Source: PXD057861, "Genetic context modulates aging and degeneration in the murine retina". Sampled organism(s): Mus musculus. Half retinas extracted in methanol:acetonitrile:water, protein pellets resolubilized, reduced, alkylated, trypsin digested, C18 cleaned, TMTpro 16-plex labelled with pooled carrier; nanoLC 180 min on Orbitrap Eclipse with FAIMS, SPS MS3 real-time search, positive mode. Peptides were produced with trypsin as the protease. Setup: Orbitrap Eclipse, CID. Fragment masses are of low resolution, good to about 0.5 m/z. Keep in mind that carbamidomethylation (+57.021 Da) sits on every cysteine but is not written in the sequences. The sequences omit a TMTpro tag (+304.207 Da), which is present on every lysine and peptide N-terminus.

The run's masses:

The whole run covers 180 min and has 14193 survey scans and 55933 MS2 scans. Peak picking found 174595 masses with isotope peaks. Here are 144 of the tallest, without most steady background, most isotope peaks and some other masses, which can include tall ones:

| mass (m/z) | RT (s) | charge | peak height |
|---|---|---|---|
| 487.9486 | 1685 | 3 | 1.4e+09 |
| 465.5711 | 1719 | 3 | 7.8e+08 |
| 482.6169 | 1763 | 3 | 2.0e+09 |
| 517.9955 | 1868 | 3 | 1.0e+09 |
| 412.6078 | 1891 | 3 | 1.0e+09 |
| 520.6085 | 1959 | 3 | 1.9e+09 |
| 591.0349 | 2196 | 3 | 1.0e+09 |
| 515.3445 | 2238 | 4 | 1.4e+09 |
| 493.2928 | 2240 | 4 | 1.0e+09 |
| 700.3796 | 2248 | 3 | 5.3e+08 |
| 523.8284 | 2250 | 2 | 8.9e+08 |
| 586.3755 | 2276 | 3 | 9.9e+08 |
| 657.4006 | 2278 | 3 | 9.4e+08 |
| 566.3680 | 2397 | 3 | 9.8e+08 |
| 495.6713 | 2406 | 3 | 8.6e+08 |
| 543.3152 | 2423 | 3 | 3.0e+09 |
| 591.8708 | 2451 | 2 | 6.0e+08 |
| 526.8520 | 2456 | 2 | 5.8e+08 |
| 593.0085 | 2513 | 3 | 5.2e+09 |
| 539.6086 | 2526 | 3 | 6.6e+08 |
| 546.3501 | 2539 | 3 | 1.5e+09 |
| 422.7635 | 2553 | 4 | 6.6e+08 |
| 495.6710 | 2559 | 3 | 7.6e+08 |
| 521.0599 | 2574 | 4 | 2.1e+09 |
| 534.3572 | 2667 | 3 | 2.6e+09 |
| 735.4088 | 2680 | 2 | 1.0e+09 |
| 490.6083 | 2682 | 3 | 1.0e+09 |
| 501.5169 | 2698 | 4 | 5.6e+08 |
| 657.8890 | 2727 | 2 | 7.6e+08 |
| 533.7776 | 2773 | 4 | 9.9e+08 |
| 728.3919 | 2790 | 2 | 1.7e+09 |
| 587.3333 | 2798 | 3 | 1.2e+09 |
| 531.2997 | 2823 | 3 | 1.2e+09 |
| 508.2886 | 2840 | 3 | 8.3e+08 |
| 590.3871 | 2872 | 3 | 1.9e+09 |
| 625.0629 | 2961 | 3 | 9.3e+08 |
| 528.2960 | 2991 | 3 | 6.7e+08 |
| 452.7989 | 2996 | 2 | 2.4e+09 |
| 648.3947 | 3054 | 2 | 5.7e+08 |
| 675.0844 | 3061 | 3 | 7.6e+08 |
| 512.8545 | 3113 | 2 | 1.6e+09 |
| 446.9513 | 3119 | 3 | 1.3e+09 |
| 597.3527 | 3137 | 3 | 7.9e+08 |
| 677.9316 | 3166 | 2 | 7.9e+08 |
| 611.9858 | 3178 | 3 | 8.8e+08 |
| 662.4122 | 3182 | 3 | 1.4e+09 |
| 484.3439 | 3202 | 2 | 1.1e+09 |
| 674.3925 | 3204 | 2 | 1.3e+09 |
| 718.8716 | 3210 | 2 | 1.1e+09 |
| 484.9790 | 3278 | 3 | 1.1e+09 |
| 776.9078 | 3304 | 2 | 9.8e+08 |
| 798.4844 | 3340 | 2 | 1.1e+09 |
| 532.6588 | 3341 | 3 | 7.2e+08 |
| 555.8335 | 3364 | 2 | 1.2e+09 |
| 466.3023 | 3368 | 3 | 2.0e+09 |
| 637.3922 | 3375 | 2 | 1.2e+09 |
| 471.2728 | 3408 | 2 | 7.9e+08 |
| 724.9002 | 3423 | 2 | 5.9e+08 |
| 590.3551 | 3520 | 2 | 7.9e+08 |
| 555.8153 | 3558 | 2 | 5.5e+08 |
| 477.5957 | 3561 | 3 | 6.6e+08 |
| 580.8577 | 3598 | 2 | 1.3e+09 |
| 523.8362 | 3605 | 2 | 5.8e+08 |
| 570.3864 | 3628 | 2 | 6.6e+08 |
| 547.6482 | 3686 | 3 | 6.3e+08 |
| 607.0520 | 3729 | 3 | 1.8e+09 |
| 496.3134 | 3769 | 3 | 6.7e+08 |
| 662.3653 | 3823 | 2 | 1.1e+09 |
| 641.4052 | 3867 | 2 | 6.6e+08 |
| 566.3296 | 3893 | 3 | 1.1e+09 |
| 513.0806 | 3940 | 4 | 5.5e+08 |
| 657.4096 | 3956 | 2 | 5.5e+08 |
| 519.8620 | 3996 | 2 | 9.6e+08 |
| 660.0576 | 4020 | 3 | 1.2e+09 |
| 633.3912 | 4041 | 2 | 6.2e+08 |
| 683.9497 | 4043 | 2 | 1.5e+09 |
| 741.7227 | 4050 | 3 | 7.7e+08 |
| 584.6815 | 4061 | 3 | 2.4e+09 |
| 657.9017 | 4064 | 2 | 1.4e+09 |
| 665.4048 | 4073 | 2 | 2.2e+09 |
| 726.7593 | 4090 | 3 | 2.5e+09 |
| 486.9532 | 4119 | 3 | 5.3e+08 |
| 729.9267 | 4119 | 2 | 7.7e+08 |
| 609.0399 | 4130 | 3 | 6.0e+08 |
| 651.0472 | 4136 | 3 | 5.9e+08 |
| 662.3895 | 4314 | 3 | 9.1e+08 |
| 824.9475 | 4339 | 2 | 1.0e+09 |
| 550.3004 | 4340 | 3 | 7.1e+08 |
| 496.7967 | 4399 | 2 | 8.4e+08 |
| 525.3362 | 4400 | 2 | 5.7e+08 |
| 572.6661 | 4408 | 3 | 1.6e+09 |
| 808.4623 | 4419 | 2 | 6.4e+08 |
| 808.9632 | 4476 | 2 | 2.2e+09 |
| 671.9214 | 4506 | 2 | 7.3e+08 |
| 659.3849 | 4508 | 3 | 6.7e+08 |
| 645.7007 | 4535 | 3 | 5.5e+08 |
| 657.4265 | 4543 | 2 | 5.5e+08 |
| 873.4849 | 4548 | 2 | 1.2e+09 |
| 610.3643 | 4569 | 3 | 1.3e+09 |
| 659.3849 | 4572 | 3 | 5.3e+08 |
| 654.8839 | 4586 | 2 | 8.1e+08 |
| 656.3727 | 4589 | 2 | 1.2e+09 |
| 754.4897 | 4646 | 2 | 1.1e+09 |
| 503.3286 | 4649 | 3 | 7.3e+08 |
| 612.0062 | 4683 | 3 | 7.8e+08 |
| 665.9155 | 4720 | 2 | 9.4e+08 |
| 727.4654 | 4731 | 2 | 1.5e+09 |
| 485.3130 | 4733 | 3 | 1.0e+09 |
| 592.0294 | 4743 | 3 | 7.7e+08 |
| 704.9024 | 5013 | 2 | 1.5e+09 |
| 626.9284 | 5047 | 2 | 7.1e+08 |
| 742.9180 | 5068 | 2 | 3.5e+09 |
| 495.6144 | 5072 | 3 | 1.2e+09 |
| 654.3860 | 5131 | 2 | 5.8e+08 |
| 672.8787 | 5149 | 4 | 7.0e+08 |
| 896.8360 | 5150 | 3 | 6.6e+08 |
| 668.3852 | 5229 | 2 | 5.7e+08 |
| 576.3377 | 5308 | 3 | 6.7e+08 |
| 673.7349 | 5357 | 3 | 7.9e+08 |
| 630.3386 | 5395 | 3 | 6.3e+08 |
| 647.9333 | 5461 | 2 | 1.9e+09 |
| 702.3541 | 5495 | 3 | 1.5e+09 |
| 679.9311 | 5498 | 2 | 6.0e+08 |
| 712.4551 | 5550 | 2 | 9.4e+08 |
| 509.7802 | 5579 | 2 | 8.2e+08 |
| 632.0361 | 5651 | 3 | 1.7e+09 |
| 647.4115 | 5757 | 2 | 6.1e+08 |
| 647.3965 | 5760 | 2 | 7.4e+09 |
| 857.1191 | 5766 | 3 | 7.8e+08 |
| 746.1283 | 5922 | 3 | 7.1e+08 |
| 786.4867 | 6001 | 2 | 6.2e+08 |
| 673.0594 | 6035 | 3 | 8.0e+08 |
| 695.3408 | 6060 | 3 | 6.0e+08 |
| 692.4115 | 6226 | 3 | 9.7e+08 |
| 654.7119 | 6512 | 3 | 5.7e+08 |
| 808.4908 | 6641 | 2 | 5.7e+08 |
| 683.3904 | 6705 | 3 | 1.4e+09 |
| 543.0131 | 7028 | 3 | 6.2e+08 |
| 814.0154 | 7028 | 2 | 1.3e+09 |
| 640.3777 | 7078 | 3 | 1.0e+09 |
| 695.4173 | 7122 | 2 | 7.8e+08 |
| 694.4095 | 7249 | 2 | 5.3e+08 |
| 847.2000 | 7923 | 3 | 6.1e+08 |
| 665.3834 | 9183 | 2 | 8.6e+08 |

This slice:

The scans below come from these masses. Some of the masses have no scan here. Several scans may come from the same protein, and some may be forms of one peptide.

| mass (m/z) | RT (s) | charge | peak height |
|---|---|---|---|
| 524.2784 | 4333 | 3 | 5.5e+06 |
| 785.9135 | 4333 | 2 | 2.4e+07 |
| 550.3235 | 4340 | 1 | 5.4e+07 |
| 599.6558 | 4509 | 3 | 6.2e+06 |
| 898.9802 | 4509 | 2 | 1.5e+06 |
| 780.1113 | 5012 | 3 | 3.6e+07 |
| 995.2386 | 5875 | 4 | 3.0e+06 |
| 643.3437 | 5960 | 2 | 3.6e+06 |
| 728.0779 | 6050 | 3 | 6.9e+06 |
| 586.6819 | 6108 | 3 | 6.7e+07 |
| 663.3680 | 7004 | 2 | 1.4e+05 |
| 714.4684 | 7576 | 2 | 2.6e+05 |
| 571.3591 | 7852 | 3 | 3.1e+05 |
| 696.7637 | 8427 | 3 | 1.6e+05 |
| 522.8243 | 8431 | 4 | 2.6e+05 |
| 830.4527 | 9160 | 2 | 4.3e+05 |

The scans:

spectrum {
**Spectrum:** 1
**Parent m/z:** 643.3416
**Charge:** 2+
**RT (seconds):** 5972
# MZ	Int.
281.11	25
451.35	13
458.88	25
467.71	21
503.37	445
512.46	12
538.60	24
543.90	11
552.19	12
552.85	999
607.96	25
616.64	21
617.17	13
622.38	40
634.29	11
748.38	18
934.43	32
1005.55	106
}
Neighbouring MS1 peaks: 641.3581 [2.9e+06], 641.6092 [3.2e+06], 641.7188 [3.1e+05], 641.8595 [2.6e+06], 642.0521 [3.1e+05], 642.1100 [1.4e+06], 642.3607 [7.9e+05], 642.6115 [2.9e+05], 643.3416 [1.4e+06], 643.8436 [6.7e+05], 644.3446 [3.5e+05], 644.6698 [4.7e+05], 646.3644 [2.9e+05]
Ions assigned: y2+ (281.11); b5+ (748.38); b6+ (934.43); b7+ (1005.55)
Rank 1: VEGGTWAVY 85%

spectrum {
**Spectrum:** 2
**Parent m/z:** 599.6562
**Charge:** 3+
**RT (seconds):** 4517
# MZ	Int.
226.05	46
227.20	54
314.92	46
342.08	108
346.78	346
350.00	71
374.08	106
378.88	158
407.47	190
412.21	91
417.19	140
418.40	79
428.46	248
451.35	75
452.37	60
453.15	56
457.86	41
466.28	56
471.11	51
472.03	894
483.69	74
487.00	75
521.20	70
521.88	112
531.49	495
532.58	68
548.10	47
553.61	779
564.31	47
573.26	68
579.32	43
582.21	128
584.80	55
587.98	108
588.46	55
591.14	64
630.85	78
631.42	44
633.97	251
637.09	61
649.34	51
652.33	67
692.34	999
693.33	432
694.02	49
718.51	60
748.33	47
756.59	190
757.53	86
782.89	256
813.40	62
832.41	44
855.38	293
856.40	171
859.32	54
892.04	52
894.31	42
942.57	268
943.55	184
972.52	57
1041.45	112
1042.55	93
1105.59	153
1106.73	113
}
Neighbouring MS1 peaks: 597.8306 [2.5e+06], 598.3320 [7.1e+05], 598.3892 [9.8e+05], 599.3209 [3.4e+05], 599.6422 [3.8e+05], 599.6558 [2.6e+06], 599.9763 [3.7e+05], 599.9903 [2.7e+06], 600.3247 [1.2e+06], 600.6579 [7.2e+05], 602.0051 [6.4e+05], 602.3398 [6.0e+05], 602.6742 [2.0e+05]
Ions assigned: y5++ (346.78); b4++ (378.88); b5++ (407.47); y6++ (428.46); y3+ (466.28); b6++ (472.03); y8++ (521.20); b2+ (531.49); b2+ isotope (532.58); b7++ (553.61); y10++ (633.97); y5+ (692.34); y5+ isotope (693.33); b4+ (756.59); b4+ isotope (757.53); b5+ (813.40); y6+ (855.38); y6+ isotope (856.40); b6+ (942.57); b6+ isotope (943.55); y8+ (1041.45); y8+ isotope (1042.55); b7+ (1105.59); b7+ isotope (1106.73)
Rank 1: ILPQGEYPEYQR 99%

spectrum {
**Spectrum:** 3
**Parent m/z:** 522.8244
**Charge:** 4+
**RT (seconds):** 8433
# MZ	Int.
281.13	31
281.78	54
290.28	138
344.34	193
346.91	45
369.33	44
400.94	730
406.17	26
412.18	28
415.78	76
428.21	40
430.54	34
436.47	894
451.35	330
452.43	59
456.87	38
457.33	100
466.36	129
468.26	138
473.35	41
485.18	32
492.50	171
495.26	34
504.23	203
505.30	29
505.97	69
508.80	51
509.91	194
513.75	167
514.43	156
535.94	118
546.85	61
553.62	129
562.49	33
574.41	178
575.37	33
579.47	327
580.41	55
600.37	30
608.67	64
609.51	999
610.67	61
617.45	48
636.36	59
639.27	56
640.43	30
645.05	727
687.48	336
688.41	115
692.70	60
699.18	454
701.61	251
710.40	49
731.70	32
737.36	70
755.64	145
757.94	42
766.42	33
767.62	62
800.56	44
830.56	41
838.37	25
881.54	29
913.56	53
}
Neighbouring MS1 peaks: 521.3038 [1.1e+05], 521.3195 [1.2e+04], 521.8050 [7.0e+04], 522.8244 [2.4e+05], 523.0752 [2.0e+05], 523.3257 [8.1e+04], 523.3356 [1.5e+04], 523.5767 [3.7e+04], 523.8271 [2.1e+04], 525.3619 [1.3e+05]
Ions assigned: y2++ (290.28); b4++ (344.34); b5++ (400.94); b6++ (436.47); y1+ (451.35); y1+ isotope (452.43); b2-H2O+ (457.33); y5++ (492.50); b7++ (509.91); y6++ (535.94); b8++ (553.62); b3+ (574.41); b3+ isotope (575.37); y2+ (579.47); y2+ isotope (580.41); y7++ (609.51); y8++ (645.05); b4+ (687.48); b4+ isotope (688.41); b10++ (699.18); y9++ (701.61); b11++ (755.64); y10++ (757.94); b5+ (800.56)
Rank 1: GLVLIAFSQYLQK 99%

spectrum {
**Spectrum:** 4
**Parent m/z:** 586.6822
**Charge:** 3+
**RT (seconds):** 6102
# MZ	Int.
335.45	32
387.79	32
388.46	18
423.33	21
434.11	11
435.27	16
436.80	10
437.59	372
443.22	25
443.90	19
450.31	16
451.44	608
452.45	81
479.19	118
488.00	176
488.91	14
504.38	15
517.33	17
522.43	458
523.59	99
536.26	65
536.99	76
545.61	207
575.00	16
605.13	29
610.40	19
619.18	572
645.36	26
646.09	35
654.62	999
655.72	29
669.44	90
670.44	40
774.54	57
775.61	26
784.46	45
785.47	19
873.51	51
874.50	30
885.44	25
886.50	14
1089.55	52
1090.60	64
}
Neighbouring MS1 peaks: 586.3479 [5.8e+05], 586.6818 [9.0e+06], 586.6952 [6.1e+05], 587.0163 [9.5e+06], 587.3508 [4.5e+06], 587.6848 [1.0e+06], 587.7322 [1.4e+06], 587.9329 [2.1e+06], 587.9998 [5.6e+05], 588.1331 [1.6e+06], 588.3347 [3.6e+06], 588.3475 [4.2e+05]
Ions assigned: y3++ (335.45); b5++ (437.59); y5++ (443.22); y1+ (451.44); y1+ isotope (452.45); b6++ (488.00); y2+ (522.43); y2+ isotope (523.59); b7-H2O++ (536.26); b7++ (545.61); b8++ (619.18); b9++ (654.62); y3+ (669.44); y3+ isotope (670.44); b4+ (774.54); b4+ isotope (775.61); y4+ (784.46); y4+ isotope (785.47); b5+ (873.51); b5+ isotope (874.50); y5+ (885.44); y5+ isotope (886.50); b7+ (1089.55)
Rank 1: LVQEVTDFAK 99%

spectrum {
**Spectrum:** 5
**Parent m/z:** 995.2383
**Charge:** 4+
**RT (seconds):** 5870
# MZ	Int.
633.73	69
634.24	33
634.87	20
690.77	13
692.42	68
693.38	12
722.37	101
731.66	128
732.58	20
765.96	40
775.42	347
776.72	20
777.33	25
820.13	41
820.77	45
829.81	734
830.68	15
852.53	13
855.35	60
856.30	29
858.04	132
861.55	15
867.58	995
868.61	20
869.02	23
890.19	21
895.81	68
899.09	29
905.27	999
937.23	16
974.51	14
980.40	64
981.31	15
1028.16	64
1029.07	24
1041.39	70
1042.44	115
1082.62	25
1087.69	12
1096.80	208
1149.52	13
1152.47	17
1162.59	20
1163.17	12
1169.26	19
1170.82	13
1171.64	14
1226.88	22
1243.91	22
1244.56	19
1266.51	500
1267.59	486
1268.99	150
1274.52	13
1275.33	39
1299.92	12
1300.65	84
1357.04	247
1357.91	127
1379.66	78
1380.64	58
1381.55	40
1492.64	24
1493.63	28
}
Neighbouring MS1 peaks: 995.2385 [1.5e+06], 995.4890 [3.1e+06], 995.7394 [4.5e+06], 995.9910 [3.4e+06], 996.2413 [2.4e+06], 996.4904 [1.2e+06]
Compared with scan 2, the neutral mass is about 2180.98 Da heavier. Recurring here: scan 2's y5+, y6+, y8+ and y10++.
Ions assigned: y10++ (633.73); y5+ (692.42); y5+ isotope (693.38); b17+++ (731.66); b18+++ (775.42); b19+++ (829.81); y6+ (855.35); y6+ isotope (856.30); b16++ (1028.16); y8+ (1041.39); b17++ (1096.80); y10+ (1266.51); b30+++ (1268.99); b21++ (1357.04); y11+ (1379.66); y11+ isotope (1380.64); y12+ (1492.64)
Rank 1: VEGGTWAVYERPNFSGHMYILPQGEYPEYQR 99%

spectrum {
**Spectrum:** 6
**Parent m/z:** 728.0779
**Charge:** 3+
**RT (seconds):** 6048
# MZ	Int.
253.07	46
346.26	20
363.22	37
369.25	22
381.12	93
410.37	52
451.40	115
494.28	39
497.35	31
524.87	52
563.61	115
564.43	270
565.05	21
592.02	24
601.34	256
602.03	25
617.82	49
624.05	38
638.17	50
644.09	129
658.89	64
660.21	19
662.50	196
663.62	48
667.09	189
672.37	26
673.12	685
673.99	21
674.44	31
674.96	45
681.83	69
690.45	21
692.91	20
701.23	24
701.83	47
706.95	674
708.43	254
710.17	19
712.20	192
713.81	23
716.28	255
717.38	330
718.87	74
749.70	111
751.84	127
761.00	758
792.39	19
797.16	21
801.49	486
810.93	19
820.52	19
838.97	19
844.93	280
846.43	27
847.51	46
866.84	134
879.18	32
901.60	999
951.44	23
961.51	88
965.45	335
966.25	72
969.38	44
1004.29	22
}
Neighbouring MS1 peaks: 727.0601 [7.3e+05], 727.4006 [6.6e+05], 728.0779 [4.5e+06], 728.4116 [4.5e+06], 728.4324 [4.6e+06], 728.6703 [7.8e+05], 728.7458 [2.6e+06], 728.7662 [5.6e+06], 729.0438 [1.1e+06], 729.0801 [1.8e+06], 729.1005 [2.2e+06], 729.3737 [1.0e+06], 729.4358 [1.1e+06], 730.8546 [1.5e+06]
Ions assigned: y3-H2O+ (363.22); y3+ (381.12); y4+ (494.28); y6+ (662.50); y6+ isotope (663.62); b7-H2O++ (673.12); b8-H2O++ (708.43); b8++ (717.38); y7+ (749.70); b9++ (761.00); y8+ (820.52); b11++ (844.93); b12++ (901.60); b13++ (965.45)
Rank 1: KPVDWGAASPAIQSF 99%

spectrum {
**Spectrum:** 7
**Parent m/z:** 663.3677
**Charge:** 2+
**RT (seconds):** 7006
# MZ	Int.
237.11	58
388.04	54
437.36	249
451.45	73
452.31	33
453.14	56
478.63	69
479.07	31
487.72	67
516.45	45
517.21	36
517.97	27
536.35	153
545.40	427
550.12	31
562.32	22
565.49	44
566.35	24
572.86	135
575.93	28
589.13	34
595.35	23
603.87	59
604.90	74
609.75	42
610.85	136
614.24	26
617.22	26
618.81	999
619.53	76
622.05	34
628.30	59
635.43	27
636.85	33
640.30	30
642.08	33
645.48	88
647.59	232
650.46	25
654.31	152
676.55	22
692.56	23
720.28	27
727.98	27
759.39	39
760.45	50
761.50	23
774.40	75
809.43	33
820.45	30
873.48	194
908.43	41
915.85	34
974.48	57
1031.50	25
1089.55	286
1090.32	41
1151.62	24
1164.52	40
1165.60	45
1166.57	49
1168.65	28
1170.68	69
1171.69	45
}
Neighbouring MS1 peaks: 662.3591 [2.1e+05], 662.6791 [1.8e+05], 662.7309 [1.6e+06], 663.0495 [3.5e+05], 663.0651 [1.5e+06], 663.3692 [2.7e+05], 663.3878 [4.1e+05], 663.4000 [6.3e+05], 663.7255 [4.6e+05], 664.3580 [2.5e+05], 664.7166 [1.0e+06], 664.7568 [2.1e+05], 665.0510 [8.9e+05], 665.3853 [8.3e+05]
Compared with scan 4, the neutral mass is about 432.30 Da lighter. The peaks in common include that scan's b4+, b5+ and b7+. Shifted by that mass: that scan's y3+ to 237.11 (y2+ here), y5+ to 453.14 (y4+ here).
Ions assigned: y2+ (237.11); y4+ (453.14); b3-NH3+ (628.30); b3+ (645.48); precursor-H2O++ (654.31); b4+ (774.40); b5+ (873.48); y8+ (908.43); b6+ (974.48); b7+ (1089.55)
Rank 1: LVQEVTDFA 99%

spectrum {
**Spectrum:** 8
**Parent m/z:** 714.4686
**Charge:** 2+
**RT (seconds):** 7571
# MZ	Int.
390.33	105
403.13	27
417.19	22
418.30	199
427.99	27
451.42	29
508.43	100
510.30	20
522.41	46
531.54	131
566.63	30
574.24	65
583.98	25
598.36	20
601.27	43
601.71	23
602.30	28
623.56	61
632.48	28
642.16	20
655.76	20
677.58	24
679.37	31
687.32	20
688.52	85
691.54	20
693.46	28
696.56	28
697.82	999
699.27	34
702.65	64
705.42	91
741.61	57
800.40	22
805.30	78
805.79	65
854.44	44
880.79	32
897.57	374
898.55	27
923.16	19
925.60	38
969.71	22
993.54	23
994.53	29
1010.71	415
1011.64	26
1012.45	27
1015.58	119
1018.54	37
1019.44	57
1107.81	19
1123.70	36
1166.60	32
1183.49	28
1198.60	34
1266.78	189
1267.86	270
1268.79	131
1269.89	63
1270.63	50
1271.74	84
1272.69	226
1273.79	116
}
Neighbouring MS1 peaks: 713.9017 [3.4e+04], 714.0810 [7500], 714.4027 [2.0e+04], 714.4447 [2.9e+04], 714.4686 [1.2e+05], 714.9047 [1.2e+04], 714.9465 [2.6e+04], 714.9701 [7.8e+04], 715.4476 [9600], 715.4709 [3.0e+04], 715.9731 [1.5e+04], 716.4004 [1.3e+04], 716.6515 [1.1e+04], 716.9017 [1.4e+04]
Ions assigned: a1+ (390.33); b1+ (418.30); b2+ (531.54); precursor-H2O++ (705.42); b4+ (741.61); y8+ (897.57); y8+ isotope (898.55); b6+ (925.60); y9+ (1010.71); y9+ isotope (1011.64); b8-H2O+ (1107.81)
Rank 1: ILPLLASLQR 99%

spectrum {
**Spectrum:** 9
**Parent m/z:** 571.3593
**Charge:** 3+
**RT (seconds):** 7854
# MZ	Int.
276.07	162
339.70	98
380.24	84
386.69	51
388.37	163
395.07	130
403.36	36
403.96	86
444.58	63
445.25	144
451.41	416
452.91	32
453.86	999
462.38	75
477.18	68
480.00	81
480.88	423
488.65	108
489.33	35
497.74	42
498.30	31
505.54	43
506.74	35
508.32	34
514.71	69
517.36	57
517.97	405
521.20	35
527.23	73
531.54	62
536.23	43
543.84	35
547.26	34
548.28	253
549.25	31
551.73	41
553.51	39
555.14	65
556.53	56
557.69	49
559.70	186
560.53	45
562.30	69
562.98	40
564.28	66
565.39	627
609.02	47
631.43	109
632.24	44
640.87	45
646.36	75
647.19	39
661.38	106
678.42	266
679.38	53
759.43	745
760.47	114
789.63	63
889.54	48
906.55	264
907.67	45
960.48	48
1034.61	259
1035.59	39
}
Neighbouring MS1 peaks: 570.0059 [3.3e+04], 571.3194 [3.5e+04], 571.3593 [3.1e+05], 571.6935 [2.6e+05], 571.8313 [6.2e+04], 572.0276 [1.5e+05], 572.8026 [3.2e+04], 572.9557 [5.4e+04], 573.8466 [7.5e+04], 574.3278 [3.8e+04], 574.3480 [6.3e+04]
Ions assigned: y3++ (339.70); b4++ (380.24); y4++ (403.96); b5-H2O++ or b5-NH3++ (445.25); y1+ (451.41); b5++ (453.86); b6++ (517.97); y2-NH3+ (548.28); y2-NH3+ isotope (549.25); y2+ (565.39); b8++ (631.43); b3+ (646.36); b3+ isotope (647.19); y3-NH3+ (661.38); y3+ (678.42); y3+ isotope (679.38); b4+ (759.43); b4+ isotope (760.47); b5+ (906.55); b5+ isotope (907.67); b6+ (1034.61); b6+ isotope (1035.59)
Rank 1: ILDLFQLNK 99%

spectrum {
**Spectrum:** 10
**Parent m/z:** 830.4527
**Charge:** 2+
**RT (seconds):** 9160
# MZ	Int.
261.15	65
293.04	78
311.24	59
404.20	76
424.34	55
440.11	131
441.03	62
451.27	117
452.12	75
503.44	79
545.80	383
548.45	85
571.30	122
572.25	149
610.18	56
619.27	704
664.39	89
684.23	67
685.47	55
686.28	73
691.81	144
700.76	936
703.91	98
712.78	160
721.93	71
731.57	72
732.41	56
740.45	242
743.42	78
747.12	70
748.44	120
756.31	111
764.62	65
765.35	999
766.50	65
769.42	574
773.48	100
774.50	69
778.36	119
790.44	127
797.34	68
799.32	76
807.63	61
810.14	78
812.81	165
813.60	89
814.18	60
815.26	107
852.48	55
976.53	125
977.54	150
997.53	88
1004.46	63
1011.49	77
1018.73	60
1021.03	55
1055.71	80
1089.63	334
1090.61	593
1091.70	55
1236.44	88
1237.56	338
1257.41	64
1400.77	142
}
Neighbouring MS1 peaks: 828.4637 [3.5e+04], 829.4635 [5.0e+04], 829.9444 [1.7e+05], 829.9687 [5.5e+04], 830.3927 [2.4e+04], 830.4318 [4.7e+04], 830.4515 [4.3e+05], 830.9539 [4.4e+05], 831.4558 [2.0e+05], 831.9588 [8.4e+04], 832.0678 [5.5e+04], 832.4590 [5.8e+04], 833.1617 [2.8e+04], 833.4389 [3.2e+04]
Ions assigned: y2+ (261.15); b1+ (404.20); y3+ (424.34); b2+ (503.44); y4+ (571.30); y5+ (684.23); b5+ (790.44); y6-H2O+ (852.48); b6+ (976.53); b7+ (1089.63); b8+ (1236.44)
Rank 1: VVEGTWIFYEL 90%

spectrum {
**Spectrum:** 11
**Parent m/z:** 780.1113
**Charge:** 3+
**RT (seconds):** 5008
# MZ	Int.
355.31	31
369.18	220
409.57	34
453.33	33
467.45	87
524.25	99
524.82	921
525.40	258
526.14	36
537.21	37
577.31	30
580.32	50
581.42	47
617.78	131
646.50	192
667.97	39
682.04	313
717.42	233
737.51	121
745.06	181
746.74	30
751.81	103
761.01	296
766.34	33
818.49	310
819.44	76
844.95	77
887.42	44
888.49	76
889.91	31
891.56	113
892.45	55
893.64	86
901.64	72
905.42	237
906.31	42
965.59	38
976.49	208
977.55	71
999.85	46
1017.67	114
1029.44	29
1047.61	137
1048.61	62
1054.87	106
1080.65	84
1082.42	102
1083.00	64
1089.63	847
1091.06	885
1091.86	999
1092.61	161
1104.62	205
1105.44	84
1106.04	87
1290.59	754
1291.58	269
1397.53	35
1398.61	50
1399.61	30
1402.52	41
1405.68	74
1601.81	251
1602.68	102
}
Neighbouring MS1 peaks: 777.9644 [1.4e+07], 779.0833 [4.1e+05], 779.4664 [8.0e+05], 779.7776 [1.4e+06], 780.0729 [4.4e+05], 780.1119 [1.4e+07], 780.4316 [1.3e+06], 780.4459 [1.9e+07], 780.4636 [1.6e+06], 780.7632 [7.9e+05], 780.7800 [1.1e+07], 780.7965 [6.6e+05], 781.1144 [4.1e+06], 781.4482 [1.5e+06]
Relative to scan 6, the neutral mass is about 156.10 Da heavier. The peaks in common include that scan's b8++, b9++, b11++, b12++ and b13++. Shifted by that mass: scan 6's y3+ to 537.21 (y4+ here), y6+ to 818.49 (y7+ here), y7+ to 905.42 (y8+ here), y8+ to 976.49 (y9+ here).
Ions assigned: b1++ (369.18); y8++ (453.33); b3++ (467.45); y10++ (524.25); y4+ (537.21); b5++ (617.78); b7++ (682.04); b8++ (717.42); b1+ (737.51); b9++ (761.01); y7+ (818.49); y7+ isotope (819.44); b11++ (844.95); y8-H2O+ (887.42); y8-NH3+ (888.49); b12++ (901.64); y8+ (905.42); y8+ isotope (906.31); b13++ (965.59); y9+ (976.49); y9+ isotope (977.55); y10-H2O+ (1029.44); y10+ (1047.61); b15++ (1082.42); y11+ (1104.62); y11+ isotope (1105.44); y12+ (1290.59); y12+ isotope (1291.58); y13+ (1405.68); y15+ (1601.81); y15+ isotope (1602.68)
Rank 1: KPVDWGAASPAIQSFR 99%

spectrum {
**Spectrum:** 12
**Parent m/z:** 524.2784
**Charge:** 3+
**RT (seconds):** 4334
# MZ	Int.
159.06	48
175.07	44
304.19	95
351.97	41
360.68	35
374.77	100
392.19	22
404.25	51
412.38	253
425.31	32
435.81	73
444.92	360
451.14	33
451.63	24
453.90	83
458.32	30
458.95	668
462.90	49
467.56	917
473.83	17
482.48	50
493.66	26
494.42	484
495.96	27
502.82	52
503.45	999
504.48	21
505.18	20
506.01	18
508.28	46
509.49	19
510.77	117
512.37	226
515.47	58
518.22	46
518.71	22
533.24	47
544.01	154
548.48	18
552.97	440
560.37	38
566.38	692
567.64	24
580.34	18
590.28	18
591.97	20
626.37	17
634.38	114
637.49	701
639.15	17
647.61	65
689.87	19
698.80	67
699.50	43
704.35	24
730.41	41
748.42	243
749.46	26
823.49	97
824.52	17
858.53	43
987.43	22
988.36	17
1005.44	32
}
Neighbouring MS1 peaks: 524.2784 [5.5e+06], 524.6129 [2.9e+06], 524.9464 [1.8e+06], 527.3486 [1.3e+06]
Ions assigned: immonium W (159.06); y1+ (175.07); y2+ (304.19); b5++ (374.77); b1+ (404.25); y6++ (412.38); y7-H2O++ (453.90); b6-H2O++ (458.95); y7++ (462.90); y3+ or b6++ (467.56); b7-H2O++ (494.42); b7++ (503.45); y9-H2O++ (510.77); b2-H2O+ (515.47); b8-H2O++ (544.01); b8++ (552.97); y4+ (566.38); b9++ (634.38); y5+ (637.49); b4+ (647.61); b5+ (748.42); b5+ isotope (749.46); y6+ (823.49); y6+ isotope (824.52)
Rank 1: VEGGTWAVYER 99%

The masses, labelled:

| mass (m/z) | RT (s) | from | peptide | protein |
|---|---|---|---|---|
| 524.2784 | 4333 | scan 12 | VEGGTWAVYER | Crygs |
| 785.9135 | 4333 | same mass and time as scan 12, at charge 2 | VEGGTWAVYER | Crygs |
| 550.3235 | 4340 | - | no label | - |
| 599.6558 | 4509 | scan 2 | ILPQGEYPEYQR | Crygs |
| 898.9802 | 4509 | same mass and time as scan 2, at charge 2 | ILPQGEYPEYQR | Crygs |
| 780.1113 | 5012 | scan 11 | KPVDWGAASPAIQSFR | Crygs |
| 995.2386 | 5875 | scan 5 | VEGGTWAVYERPNFSGHMYILPQGEYPEYQR | Crygs |
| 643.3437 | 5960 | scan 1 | VEGGTWAVY | Crygs |
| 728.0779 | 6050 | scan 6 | KPVDWGAASPAIQSF | Crygs |
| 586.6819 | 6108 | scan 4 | LVQEVTDFAK | Alb |
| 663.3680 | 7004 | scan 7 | LVQEVTDFA | Alb |
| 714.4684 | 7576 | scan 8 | ILPLLASLQR | Kdm5b |
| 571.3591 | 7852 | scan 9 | ILDLFQLNK | Kdm5b |
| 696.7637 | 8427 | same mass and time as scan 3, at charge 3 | GLVLIAFSQYLQK | Alb |
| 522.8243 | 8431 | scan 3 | GLVLIAFSQYLQK | Alb |
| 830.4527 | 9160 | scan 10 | VVEGTWIFYEL | Crygs |

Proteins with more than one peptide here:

- Scans 1, 2, 5, 6, 10, 11 and 12: 7 peptides of Gamma-crystallin S (Crygs, O35486). These scans cover residues 42-72, 132-142 and 159-174 of its 178 residues.
- Scans 3, 4 and 7: 3 peptides of Albumin (Alb, P07724). These scans cover residues 45-57 and 66-75 of its 608 residues.
- Scans 8 and 9: 2 peptides of Lysine-specific demethylase 5B (Kdm5b, Q80Y84). These scans cover residues 127-135 and 1232-1241 of its 1544 residues.